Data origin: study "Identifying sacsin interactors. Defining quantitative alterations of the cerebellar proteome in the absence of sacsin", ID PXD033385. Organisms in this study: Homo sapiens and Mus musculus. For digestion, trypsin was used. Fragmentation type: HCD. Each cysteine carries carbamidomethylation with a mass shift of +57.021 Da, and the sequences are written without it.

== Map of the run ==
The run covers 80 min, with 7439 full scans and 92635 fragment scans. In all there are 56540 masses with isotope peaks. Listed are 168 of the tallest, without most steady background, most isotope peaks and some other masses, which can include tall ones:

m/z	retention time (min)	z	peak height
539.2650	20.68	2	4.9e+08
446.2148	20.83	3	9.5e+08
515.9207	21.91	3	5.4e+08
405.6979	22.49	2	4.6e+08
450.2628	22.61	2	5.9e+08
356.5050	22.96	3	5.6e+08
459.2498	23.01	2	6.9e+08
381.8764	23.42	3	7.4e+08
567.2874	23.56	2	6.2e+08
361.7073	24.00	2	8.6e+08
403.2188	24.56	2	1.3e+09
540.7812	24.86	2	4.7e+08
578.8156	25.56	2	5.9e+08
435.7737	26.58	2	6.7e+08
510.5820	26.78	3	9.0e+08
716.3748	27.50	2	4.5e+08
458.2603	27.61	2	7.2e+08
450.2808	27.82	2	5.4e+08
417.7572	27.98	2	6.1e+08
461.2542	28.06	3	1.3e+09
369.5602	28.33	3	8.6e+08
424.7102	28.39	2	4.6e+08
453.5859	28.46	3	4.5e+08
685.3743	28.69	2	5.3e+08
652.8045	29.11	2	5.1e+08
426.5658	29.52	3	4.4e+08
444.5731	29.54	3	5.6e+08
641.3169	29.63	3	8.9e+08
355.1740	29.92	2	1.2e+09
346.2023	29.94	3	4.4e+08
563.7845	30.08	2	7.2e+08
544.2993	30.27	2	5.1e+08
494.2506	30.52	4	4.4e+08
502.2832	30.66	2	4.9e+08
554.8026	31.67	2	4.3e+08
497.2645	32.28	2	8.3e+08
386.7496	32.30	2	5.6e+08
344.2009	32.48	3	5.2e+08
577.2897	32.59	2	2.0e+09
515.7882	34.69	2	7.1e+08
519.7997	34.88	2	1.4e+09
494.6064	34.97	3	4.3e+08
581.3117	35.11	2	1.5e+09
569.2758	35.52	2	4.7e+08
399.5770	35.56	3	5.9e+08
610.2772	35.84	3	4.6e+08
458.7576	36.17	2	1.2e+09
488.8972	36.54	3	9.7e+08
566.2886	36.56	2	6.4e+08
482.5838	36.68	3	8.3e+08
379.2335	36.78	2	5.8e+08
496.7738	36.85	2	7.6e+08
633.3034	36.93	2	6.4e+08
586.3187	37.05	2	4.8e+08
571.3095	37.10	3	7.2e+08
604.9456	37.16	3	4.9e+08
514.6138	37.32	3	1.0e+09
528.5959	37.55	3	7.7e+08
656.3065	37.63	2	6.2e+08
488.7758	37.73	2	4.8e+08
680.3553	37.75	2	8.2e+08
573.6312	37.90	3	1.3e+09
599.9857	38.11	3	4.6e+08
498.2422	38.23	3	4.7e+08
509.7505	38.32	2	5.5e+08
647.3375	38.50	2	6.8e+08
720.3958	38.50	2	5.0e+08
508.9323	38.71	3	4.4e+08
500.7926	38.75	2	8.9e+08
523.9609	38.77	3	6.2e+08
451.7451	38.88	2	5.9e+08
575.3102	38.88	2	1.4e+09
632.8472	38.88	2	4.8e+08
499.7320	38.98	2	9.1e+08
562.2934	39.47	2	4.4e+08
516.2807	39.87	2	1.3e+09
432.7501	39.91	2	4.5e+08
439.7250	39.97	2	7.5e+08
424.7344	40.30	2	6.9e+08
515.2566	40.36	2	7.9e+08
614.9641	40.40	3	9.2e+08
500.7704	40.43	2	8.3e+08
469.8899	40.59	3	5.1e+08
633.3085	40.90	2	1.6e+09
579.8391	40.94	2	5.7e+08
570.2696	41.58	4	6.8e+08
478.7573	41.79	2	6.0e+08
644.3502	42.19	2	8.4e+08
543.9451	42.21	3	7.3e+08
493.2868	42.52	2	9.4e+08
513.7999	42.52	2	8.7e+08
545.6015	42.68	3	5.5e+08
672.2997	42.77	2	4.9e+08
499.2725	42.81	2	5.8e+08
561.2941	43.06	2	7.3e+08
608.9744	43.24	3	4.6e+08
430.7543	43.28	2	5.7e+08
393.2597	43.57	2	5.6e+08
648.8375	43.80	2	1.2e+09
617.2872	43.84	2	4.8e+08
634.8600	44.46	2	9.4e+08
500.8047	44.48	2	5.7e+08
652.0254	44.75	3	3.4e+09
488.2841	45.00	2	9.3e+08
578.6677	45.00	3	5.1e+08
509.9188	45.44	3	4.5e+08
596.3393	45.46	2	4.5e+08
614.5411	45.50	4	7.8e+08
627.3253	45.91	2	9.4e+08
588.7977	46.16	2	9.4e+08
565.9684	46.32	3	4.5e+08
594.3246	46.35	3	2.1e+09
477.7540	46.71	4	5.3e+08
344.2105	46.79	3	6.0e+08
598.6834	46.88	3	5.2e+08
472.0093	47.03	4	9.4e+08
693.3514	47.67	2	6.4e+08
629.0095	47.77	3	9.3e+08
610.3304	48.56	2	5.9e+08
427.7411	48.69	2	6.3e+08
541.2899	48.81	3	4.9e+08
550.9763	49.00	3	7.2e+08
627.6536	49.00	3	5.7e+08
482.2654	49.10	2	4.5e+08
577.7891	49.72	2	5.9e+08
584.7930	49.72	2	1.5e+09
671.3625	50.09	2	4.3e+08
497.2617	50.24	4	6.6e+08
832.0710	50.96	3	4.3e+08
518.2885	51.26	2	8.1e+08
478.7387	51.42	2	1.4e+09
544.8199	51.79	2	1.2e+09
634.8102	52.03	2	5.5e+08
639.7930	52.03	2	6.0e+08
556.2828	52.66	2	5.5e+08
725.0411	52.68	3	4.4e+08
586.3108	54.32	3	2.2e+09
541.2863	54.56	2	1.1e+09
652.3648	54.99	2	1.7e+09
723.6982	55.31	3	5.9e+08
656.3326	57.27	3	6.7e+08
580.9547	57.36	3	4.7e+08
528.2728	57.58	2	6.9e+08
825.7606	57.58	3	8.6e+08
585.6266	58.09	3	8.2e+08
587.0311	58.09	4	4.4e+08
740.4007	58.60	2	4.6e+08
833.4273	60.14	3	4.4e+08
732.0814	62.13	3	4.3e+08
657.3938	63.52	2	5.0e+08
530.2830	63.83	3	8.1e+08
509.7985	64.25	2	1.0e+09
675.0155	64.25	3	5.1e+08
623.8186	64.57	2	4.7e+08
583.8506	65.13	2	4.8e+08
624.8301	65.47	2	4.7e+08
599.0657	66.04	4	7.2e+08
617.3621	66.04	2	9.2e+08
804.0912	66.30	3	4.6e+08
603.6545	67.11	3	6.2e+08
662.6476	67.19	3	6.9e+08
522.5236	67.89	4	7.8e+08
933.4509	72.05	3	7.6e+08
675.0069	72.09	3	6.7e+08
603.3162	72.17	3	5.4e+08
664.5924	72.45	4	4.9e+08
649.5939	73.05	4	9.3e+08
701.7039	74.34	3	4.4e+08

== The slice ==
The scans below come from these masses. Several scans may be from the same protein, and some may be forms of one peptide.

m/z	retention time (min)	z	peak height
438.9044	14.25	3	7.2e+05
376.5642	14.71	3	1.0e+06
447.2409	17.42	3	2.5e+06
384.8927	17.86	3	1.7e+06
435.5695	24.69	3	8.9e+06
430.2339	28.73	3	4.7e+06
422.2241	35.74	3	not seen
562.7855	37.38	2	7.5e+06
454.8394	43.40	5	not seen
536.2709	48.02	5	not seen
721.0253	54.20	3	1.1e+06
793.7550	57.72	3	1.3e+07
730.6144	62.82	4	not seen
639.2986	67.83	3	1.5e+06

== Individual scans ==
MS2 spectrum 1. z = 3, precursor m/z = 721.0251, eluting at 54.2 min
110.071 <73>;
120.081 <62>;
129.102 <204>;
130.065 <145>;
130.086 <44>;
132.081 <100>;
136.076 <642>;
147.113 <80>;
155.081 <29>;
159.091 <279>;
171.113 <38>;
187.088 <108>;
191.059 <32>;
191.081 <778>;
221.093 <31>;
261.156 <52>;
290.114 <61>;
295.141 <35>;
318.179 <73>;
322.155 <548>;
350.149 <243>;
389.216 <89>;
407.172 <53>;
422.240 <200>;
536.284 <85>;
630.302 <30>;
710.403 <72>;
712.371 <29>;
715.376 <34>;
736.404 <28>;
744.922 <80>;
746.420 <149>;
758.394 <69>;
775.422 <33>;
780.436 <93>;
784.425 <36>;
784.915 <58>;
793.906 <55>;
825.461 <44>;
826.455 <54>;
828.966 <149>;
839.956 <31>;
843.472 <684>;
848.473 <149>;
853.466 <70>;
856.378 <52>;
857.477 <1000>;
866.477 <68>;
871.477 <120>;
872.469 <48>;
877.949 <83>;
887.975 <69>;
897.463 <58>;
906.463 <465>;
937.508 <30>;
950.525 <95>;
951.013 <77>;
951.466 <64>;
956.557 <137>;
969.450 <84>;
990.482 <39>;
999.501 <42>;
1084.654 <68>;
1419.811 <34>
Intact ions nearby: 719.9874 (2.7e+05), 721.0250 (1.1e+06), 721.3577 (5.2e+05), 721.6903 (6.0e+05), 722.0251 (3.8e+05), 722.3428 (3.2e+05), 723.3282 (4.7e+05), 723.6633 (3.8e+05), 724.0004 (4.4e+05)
Assignment: YWGPAS[Phospho]PTHKLPPIFAGNK
Est. probability: 99%
Fragment ions: [(110.071, "immonium H"), (120.081, "immonium F"), (129.102, "y1-H2O+"), (130.086, "y1-NH3+"), (136.076, "immonium Y"), (147.113, "y1+"), (155.081, "int GP"), (159.091, "immonium W"), (261.156, "y2+"), (318.179, "y3+"), (322.155, "a2+"), (350.149, "b2+"), (389.216, "y4+"), (407.172, "b3+"), (422.240, "y8++"), (536.284, "y5+"), (710.403, "y13++"), (744.922, "y14-H3PO4++"), (746.420, "y7+"), (780.436, "y15-H3PO4++"), (793.906, "y14++"), (826.455, "y8-NH3+"), (828.966, "y16-H3PO4++"), (843.472, "y8+"), (857.477, "y17-H3PO4++"), (877.949, "y16++"), (897.463, "y17-H2O++"), (906.463, "y17++"), (950.525, "y18-H3PO4++"), (956.557, "y9+"), (999.501, "y18++"), (1084.654, "y10+"), (1419.811, "y13+")]

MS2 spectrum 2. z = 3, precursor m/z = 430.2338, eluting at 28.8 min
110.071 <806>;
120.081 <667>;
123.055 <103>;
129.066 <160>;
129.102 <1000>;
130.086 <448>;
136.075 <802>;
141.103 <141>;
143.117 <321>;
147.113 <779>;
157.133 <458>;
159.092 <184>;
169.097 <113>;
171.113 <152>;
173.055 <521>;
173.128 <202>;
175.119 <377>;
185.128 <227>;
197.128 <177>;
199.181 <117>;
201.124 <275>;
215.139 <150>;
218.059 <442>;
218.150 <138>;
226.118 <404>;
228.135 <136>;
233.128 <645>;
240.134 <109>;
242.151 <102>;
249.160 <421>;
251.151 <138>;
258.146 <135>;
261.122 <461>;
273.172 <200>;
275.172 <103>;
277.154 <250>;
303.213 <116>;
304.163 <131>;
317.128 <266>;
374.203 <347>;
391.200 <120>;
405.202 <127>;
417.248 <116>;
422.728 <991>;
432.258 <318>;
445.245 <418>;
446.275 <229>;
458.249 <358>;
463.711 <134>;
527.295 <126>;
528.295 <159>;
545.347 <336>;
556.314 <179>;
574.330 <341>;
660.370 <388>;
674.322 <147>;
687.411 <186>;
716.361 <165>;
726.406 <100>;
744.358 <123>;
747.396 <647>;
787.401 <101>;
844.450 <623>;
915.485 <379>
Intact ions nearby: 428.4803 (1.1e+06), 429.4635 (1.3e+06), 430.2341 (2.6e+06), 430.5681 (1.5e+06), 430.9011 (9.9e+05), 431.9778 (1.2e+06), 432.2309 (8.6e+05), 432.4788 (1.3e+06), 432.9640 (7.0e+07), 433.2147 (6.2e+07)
Assignment: PYIAPSDLERK
Est. probability: 99%
Fragment ions: [(129.102, "y1-H2O+"), (130.086, "y1-NH3+"), (136.075, "immonium Y"), (141.103, "int AP-CO"), (147.113, "y1+"), (157.133, "int IA-CO"), (169.097, "int AP"), (185.128, "int IA"), (233.128, "a2+"), (249.160, "int YI-CO"), (261.122, "b2+"), (273.172, "y4++"), (277.154, "int YI"), (303.213, "y2+"), (374.203, "b3+"), (417.248, "a4+"), (422.728, "y7++"), (432.258, "y3+"), (445.245, "b4+"), (458.249, "y8++"), (545.347, "y4+"), (660.370, "y5+"), (716.361, "a7+"), (744.358, "b7+"), (747.396, "y6+"), (844.450, "y7+"), (915.485, "y8+")]

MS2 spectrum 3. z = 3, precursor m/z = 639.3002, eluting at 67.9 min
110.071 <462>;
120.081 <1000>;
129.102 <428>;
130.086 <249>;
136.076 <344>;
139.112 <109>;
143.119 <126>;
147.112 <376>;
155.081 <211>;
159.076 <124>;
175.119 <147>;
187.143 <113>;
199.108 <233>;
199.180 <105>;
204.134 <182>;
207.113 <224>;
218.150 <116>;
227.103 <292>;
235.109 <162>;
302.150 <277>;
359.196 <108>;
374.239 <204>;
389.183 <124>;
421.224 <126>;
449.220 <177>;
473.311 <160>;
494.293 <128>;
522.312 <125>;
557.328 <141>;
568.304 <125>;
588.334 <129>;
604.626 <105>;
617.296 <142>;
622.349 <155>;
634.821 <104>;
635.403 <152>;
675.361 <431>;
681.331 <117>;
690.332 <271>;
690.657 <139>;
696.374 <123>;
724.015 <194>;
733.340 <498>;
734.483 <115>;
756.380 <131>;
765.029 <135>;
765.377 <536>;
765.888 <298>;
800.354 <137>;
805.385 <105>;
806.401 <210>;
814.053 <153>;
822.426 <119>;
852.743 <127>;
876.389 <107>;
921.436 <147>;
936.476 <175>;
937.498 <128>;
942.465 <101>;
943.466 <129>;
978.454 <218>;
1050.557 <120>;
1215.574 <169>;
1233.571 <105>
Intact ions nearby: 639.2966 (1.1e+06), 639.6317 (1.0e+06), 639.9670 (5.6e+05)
Assignment: FSPGFFPGTGDMSDVGLGK
Est. probability: 99%
Fragment ions: [(120.081, "immonium F"), (129.102, "y1-H2O+"), (130.086, "y1-NH3+"), (147.112, "y1+"), (204.134, "y2+"), (207.113, "a2+"), (235.109, "b2+"), (302.150, "int PGF"), (374.239, "y4+"), (389.183, "b4+"), (449.220, "int PGFF"), (473.311, "y5+"), (588.334, "y6+"), (617.296, "y13++"), (675.361, "y7+"), (806.401, "y8+"), (876.389, "y18-NH3++"), (921.436, "y9+"), (978.454, "y10+"), (1215.574, "y13-H2O+"), (1233.571, "y13+")]

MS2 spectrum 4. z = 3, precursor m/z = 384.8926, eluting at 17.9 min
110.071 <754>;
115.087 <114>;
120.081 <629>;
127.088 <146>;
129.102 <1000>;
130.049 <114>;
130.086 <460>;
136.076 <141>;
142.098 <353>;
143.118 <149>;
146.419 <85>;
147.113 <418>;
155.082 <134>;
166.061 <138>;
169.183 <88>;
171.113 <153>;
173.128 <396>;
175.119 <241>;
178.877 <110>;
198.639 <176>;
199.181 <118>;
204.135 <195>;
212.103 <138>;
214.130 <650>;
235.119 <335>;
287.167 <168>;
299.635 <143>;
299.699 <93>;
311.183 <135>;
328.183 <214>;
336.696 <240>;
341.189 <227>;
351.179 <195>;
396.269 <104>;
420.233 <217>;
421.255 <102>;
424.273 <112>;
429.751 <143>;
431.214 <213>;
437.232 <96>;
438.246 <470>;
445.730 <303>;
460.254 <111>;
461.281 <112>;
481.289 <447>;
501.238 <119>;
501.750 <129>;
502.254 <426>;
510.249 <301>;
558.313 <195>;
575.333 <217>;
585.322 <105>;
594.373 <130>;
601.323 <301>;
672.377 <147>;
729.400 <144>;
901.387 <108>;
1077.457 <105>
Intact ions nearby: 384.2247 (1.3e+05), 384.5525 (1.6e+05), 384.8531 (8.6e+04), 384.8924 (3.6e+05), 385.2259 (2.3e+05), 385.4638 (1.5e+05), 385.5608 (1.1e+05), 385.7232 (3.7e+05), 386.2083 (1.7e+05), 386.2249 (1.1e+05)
Assignment: RGPLGPNWKK
Est. probability: 99%
Fragment ions: [(129.102, "y1-H2O+"), (130.086, "y1-NH3+"), (147.113, "y1+"), (214.130, "b2+"), (311.183, "b3+"), (328.183, "y5-NH3++"), (336.696, "y5++"), (396.269, "a4+"), (424.273, "b4+"), (431.214, "b8-NH3++"), (461.281, "y3+"), (481.289, "b5+"), (558.313, "y4-NH3+"), (575.333, "y4+"), (672.377, "y5+"), (729.400, "y6+")]

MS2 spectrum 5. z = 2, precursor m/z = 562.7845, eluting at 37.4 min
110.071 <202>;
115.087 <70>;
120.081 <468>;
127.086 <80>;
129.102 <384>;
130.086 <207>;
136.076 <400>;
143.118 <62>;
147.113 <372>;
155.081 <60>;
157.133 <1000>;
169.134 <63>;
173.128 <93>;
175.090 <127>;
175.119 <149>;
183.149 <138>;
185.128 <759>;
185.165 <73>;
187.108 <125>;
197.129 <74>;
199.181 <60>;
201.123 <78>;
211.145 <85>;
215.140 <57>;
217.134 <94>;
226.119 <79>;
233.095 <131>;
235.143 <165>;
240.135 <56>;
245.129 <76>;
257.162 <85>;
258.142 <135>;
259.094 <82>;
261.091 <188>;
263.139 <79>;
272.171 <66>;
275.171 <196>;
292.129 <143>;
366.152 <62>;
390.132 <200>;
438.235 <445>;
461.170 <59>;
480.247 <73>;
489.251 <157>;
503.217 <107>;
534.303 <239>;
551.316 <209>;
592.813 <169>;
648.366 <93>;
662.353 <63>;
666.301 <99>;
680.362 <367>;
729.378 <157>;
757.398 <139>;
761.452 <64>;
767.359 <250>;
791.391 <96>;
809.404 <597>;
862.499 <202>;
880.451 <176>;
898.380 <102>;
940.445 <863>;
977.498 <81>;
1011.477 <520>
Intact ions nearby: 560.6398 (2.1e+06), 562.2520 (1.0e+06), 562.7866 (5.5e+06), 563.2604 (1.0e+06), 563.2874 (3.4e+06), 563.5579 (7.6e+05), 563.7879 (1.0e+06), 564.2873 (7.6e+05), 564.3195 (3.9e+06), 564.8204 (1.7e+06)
Assignment: LAMEEIYQK
Est. probability: 99%
Fragment ions: [(129.102, "y1-H2O+"), (130.086, "y1-NH3+"), (136.076, "immonium Y"), (147.113, "y1+"), (157.133, "a2+"), (185.128, "b2+"), (233.095, "int ME-CO"), (257.162, "y2-H2O+"), (258.142, "y2-NH3+"), (259.094, "int EE"), (261.091, "int ME"), (275.171, "y2+"), (292.129, "int YQ"), (390.132, "int MEE"), (438.235, "y3+"), (461.170, "int AMEE"), (503.217, "int MEEI"), (551.316, "y4+"), (662.353, "y5-H2O+"), (680.362, "y5+"), (791.391, "y6-H2O+"), (809.404, "y6+"), (940.445, "y7+"), (1011.477, "y8+")]

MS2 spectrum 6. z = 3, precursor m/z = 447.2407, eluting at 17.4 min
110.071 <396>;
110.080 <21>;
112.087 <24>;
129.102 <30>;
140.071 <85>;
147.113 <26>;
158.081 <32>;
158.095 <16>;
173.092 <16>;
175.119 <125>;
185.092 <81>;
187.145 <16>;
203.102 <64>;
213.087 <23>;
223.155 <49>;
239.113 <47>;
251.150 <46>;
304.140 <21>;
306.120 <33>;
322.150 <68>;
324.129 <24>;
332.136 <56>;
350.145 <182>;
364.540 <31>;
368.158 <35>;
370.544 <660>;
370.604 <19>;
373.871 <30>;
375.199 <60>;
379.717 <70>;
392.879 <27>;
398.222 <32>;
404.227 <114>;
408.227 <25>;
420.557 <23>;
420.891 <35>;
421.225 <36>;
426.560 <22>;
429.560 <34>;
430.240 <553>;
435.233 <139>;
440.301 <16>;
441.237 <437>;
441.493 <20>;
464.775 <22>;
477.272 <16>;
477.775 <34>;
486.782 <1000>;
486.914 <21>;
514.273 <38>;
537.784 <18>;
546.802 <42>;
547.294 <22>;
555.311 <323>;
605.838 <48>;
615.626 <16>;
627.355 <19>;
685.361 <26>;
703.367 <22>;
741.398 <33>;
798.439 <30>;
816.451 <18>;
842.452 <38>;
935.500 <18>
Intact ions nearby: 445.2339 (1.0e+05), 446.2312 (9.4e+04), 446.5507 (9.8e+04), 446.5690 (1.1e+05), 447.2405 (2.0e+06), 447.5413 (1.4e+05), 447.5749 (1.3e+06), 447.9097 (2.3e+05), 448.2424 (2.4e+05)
Assignment: ETHLTNLRAER
Est. probability: 99%
Fragment ions: [(110.071, "immonium H"), (112.087, "immonium R-NH3"), (175.119, "y1+"), (203.102, "a2+"), (213.087, "b2-H2O+"), (223.155, "int HL-CO"), (239.113, "int TH"), (251.150, "int HL"), (350.145, "b3-H2O+"), (368.158, "b3+"), (370.544, "y9+++"), (375.199, "y3+"), (379.717, "y6++"), (404.227, "y10+++"), (430.240, "y7++"), (441.237, "precursor-H2O+++"), (477.775, "y8-H2O++"), (486.782, "y8++"), (514.273, "y4-NH3+"), (546.802, "y9-NH3++"), (555.311, "y9++"), (605.838, "y10++"), (627.355, "y5-NH3+"), (741.398, "y6-NH3+"), (842.452, "y7-NH3+")]

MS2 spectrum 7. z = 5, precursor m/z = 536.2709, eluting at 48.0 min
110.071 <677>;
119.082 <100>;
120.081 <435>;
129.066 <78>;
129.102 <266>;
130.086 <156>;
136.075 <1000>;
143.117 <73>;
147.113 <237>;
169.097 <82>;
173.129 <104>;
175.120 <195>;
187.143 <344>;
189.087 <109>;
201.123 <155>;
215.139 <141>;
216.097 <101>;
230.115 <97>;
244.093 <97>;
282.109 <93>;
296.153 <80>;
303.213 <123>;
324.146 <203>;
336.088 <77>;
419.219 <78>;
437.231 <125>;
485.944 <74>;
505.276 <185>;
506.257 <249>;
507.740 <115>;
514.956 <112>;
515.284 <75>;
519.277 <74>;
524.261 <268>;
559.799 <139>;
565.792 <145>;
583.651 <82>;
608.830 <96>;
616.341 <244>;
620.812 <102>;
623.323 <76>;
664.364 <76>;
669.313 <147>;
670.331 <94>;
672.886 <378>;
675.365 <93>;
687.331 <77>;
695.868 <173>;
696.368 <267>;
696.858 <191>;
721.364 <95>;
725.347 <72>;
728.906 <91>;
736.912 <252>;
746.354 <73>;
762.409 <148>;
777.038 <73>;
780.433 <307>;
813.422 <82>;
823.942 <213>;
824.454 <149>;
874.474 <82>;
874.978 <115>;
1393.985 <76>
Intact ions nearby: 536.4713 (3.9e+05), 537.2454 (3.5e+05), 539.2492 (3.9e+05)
Assignment: HWISYNETSSQLLRAESGLSDRK
Est. probability: 99%
Fragment ions: [(110.071, "immonium H"), (129.102, "y1-H2O+"), (130.086, "y1-NH3+"), (136.075, "immonium Y"), (147.113, "y1+"), (169.097, "y4+++"), (173.129, "int IS-CO"), (189.087, "int TS"), (201.123, "int IS"), (216.097, "int SQ"), (244.093, "int NE"), (296.153, "a2+"), (303.213, "y2+"), (324.146, "b2+"), (419.219, "b3-H2O+"), (437.231, "b3+"), (505.276, "y4+"), (506.257, "b4-H2O+"), (524.261, "b4+"), (559.799, "y10++"), (616.341, "y11++"), (664.364, "y12-NH3++"), (669.313, "b5-H2O+"), (672.886, "y12++"), (675.365, "y6+"), (687.331, "b5+"), (736.912, "y13++"), (762.409, "y7+"), (780.433, "y14++"), (823.942, "y15++"), (874.474, "y16++"), (874.978, "y16++ isotope")]

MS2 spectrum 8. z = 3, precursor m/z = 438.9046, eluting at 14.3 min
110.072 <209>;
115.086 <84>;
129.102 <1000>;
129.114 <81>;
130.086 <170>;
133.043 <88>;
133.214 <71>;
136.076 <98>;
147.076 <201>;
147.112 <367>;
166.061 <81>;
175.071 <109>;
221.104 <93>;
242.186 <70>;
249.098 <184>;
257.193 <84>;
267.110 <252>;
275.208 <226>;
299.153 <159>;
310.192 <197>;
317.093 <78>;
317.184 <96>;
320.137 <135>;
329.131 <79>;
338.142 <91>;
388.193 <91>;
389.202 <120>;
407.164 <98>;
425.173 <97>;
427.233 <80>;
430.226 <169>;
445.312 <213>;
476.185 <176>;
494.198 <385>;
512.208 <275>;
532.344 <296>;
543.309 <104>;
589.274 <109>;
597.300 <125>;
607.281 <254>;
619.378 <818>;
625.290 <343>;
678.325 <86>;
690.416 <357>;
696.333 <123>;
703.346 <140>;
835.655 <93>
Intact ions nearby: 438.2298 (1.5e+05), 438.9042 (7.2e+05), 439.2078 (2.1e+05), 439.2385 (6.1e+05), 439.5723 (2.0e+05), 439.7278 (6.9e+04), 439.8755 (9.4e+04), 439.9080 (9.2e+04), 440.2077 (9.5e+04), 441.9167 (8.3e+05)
Assignment: EHASSLASSGLKK
Est. probability: 99%
Fragment ions: [(110.072, "immonium H"), (129.102, "y1-H2O+"), (130.086, "y1-NH3+"), (147.076, "int SS-CO"), (147.112, "y1+"), (175.071, "int SS"), (242.186, "int LK"), (249.098, "b2-H2O+"), (267.110, "b2+"), (275.208, "y2+"), (310.192, "y6++"), (320.137, "b3-H2O+"), (338.142, "b3+"), (407.164, "b4-H2O+"), (425.173, "b4+"), (445.312, "y4+"), (494.198, "b5-H2O+"), (512.208, "b5+"), (532.344, "y5+"), (597.300, "a6+"), (607.281, "b6-H2O+"), (619.378, "y6+"), (625.290, "b6+"), (678.325, "b7-H2O+"), (690.416, "y7+"), (696.333, "b7+")]

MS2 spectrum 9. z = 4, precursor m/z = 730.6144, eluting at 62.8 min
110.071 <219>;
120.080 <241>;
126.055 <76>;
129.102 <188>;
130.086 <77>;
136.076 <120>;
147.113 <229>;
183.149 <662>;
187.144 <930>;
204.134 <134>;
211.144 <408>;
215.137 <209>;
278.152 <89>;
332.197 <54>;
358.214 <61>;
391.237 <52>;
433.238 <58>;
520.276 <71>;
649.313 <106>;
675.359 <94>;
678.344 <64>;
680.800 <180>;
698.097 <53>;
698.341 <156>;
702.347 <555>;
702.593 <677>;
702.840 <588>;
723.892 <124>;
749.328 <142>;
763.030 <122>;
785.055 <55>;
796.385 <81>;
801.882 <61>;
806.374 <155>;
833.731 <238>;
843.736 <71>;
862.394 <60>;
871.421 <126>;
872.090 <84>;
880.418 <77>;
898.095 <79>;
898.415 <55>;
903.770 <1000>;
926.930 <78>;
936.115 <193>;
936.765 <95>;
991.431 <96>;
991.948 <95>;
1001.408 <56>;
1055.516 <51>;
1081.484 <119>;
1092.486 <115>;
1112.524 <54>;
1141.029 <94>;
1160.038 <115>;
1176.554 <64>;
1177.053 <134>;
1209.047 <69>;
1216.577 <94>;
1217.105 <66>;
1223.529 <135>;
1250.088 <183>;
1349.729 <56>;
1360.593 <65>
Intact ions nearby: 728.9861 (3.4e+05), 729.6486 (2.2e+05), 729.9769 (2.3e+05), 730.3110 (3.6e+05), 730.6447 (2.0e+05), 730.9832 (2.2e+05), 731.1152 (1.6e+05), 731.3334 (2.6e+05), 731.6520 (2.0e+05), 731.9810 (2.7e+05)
Assignment: LPPIFAGNKEELIHHMDEVNDELMK
Est. probability: 99%
Fragment ions: [(110.071, "immonium H"), (120.080, "immonium F"), (129.102, "y1-H2O+"), (130.086, "y1-NH3+"), (147.113, "y1+"), (183.149, "a2+"), (211.144, "b2+"), (278.152, "y2+"), (332.197, "int IFA"), (358.214, "int PIF"), (391.237, "y3+"), (520.276, "y4+"), (680.800, "y11++"), (702.347, "y24++++"), (702.593, "y24++++ isotope"), (702.840, "y24++++ 2nd isotope"), (749.328, "y12++"), (833.731, "y21+++"), (843.736, "b22+++"), (871.421, "y22+++"), (903.770, "y23+++"), (926.930, "y15++"), (936.115, "y24+++"), (1092.486, "y9+"), (1112.524, "y18++"), (1141.029, "y19++"), (1176.554, "y20++"), (1177.053, "y20++ isotope"), (1223.529, "y10+"), (1250.088, "y21++"), (1360.593, "y11+")]

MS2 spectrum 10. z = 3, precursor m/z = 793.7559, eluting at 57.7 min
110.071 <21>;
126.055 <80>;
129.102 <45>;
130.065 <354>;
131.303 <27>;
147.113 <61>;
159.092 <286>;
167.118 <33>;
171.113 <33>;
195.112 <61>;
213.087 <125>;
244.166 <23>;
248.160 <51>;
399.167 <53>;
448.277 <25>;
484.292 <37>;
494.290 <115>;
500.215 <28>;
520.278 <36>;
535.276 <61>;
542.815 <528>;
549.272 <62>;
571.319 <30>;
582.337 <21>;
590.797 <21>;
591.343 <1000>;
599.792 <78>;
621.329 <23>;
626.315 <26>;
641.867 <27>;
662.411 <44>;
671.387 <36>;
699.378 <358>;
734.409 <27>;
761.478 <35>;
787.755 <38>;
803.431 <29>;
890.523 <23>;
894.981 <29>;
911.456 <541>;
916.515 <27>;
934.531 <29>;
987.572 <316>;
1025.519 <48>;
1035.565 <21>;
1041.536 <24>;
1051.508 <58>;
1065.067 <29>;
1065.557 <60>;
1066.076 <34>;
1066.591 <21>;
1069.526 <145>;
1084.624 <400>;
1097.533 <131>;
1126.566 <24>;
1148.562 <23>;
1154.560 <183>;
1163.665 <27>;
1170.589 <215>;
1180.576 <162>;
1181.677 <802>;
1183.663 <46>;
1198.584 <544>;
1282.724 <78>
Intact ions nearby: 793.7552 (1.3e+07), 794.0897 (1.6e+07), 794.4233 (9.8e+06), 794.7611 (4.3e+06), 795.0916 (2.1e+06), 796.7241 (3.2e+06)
Assignment: VREVSQPDWTPPPEVTLSLTK
Est. probability: 99%
Fragment ions: [(129.102, "y1-H2O+"), (147.113, "y1+"), (159.092, "immonium W"), (167.118, "int PP-CO"), (195.112, "int PP"), (213.087, "int PD"), (248.160, "y2+"), (399.167, "int PDW"), (448.277, "y4+"), (484.292, "b4+"), (494.290, "y9++"), (500.215, "int PDWT"), (520.278, "int PPPEV"), (542.815, "y10++"), (549.272, "b9++"), (571.319, "b5+"), (582.337, "y11-H2O++"), (591.343, "y11++"), (599.792, "b10++"), (621.329, "int PPPEVT"), (641.867, "y12++"), (662.411, "y6+"), (671.387, "a6+"), (699.378, "b6+"), (761.478, "y7+"), (787.755, "precursor-H2O+++"), (890.523, "y8+"), (911.456, "b8+"), (987.572, "y9+"), (1084.624, "y10+"), (1097.533, "b9+"), (1163.665, "y11-H2O+"), (1170.589, "a10+"), (1180.576, "b10-H2O+"), (1181.677, "y11+"), (1198.584, "b10+"), (1282.724, "y12+")]

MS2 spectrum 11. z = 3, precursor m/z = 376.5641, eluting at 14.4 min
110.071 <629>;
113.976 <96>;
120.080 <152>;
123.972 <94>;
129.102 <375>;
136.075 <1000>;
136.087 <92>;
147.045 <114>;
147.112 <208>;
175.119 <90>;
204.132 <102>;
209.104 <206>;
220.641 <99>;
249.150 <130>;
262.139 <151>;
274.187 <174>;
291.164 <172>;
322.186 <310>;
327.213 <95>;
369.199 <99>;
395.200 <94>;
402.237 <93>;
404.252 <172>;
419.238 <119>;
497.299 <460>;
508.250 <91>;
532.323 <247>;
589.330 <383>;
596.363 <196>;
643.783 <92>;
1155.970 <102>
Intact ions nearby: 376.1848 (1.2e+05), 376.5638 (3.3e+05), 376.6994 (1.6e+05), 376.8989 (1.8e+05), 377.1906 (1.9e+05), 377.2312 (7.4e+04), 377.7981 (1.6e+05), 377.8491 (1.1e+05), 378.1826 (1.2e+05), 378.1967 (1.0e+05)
Assignment: HALPLVGHRK
Est. probability: 99%
Fragment ions: [(110.071, "immonium H"), (129.102, "y1-H2O+"), (147.112, "y1+"), (209.104, "b2+"), (220.641, "y3++"), (249.150, "y4++"), (322.186, "b3+"), (419.238, "b4+"), (497.299, "y4+"), (532.323, "b5+"), (596.363, "y5+")]

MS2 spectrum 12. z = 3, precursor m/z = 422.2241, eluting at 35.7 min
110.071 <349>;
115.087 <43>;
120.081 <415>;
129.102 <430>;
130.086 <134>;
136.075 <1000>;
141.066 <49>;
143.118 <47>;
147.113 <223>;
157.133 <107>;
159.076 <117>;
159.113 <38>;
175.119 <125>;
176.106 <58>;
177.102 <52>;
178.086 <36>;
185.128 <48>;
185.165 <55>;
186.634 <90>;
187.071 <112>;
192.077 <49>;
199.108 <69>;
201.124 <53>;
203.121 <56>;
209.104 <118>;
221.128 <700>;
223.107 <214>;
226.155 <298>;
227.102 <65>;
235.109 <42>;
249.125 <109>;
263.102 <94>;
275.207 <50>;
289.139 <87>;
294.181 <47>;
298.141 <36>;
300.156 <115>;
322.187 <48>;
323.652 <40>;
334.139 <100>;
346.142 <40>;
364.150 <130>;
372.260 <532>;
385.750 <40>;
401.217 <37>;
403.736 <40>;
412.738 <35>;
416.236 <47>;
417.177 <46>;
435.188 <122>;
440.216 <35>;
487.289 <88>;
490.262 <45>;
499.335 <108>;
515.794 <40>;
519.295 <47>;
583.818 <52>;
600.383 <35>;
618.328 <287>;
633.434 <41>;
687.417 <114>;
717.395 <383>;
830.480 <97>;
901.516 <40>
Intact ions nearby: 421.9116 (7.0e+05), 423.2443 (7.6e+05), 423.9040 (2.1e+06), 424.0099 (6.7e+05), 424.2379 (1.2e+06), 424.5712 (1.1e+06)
Assignment: TFDAIVMDPKK
Est. probability: 99%
Fragment ions: [(120.081, "immonium F"), (129.102, "y1-H2O+"), (130.086, "y1-NH3+"), (147.113, "y1+"), (157.133, "int AI-CO"), (159.076, "int DA-CO"), (185.128, "int AI"), (186.634, "y3++"), (187.071, "int DA"), (221.128, "a2+"), (226.155, "int PK"), (235.109, "int FD-CO"), (249.125, "b2+"), (263.102, "int FD"), (275.207, "y2+"), (300.156, "int DAI"), (334.139, "int FDA"), (346.142, "b3-H2O+"), (364.150, "b3+"), (372.260, "y3+"), (417.177, "b4-H2O+"), (435.188, "b4+"), (487.289, "y4+"), (618.328, "y5+"), (717.395, "y6+"), (830.480, "y7+"), (901.516, "y8+")]

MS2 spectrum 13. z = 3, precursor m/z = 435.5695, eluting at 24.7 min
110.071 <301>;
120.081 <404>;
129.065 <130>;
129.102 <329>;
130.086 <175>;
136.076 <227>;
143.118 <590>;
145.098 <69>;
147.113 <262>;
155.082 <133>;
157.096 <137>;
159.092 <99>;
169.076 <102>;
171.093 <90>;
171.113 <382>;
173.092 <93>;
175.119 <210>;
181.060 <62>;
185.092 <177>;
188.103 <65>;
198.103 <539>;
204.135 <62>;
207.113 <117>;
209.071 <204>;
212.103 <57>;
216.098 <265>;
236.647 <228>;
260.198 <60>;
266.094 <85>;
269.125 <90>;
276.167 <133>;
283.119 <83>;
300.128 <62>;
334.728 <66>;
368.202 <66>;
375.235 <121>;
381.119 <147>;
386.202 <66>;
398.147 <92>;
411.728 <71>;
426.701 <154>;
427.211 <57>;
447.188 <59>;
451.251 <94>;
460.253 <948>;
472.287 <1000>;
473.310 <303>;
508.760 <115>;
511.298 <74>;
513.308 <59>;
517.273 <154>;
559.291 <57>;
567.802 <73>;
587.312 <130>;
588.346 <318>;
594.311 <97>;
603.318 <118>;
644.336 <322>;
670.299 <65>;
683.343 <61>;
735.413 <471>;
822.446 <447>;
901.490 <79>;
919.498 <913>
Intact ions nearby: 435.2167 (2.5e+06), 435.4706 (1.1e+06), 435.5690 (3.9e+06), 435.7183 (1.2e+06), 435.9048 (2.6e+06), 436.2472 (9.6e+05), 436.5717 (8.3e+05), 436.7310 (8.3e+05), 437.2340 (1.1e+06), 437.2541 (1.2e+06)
Assignment: VATNPSFDGRLK
Est. probability: 99%
Fragment ions: [(120.081, "immonium F"), (129.102, "y1-H2O+"), (130.086, "y1-NH3+"), (143.118, "a2+"), (145.098, "int AT-CO"), (147.113, "y1+"), (155.082, "int AT-H2O"), (157.096, "int PS-CO"), (171.113, "b2+"), (173.092, "int AT"), (185.092, "int PS"), (188.103, "int TN-CO"), (212.103, "int NP"), (216.098, "int TN"), (260.198, "y2+"), (386.202, "b4+"), (411.728, "y7++"), (447.188, "int PSFD"), (451.251, "y8-H2O++"), (460.253, "y8++"), (508.760, "y9-NH3++"), (517.273, "y9++"), (559.291, "y10-NH3++"), (567.802, "y10++"), (588.346, "y5+"), (594.311, "y11-H2O++"), (603.318, "y11++"), (735.413, "y6+"), (822.446, "y7+"), (901.490, "y8-H2O+"), (919.498, "y8+")]

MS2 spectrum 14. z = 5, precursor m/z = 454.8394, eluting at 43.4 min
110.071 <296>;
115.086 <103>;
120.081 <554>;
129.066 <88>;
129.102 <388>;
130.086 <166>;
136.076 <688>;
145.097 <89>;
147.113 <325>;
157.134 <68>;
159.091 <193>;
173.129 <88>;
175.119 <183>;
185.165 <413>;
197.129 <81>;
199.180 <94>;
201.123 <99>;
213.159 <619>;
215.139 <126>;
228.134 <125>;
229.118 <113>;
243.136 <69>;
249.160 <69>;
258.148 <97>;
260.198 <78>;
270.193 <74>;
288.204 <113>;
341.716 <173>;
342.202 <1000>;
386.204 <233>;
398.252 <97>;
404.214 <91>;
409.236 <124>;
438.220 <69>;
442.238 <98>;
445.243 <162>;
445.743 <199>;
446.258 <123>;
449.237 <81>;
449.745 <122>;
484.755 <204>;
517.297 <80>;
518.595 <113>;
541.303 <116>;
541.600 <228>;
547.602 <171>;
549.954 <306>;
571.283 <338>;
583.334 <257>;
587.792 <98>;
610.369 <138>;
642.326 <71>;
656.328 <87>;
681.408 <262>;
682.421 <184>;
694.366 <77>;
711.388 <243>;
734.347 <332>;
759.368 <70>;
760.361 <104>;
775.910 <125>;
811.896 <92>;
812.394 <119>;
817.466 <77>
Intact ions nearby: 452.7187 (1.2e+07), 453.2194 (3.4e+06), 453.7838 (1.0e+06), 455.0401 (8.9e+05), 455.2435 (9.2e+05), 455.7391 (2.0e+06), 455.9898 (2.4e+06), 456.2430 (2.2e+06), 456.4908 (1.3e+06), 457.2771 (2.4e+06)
Assignment: RLAEAEMHVHHLESLLEQK
Est. probability: 99%
Fragment ions: [(110.071, "immonium H"), (129.102, "y1-H2O+"), (130.086, "y1-NH3+"), (147.113, "y1+"), (258.148, "y2-NH3+"), (270.193, "b2+"), (386.204, "y3-H2O+"), (404.214, "y3+"), (517.297, "y4+"), (518.595, "b13+++"), (547.602, "b14+++"), (587.792, "b10++"), (656.328, "b11++"), (811.896, "b14-H2O++"), (812.394, "b14-NH3++")]

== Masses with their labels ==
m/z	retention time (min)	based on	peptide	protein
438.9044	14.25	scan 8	EHASSLASSGLKK	Erc1
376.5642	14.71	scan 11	HALPLVGHRK	Pdia4
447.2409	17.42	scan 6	ETHLTNLRAER	Erc1
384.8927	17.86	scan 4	RGPLGPNWKK	Pitpnb
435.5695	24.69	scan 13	VATNPSFDGRLK	Atl2
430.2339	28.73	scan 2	PYIAPSDLERK	Atl2
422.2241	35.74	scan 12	TFDAIVMDPKK	Pdia4
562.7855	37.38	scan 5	LAMEEIYQK	Atl2
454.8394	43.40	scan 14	RLAEAEMHVHHLESLLEQK	Erc1
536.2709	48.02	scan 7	HWISYNETSSQLLRAESGLSDRK	Them6
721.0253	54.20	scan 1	YWGPAS[Phospho]PTHKLPPIFAGNK	Eps8l2
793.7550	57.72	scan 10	VREVSQPDWTPPPEVTLSLTK	Pdia4
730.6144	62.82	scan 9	LPPIFAGNKEELIHHMDEVNDELMK	Eps8l2
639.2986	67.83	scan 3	FSPGFFPGTGDMSDVGLGK	Hdac8

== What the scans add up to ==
- Scans 1 and 9: 2 peptides of Epidermal growth factor receptor kinase substrate 8-like protein 2 (Eps8l2, Q99K30). These scans cover residues 568-602 of its 729 residues.
- Scans 2, 5 and 13: 3 peptides of Atlastin-2 (Atl2, Q6PA06). These scans cover residues 226-234, 303-314 and 407-417 of its 583 residues.
- Scans 6, 8 and 14: 3 peptides of ELKS/Rab6-interacting/CAST family member 1 (Erc1, Q99MI1). These scans cover residues 335-353, 680-692 and 910-920 of its 1120 residues.
- Scans 10, 11 and 12: 3 peptides of Protein disulfide-isomerase A4 (Pdia4, P08003). These scans cover residues 157-177, 385-394 and 527-537 of its 638 residues.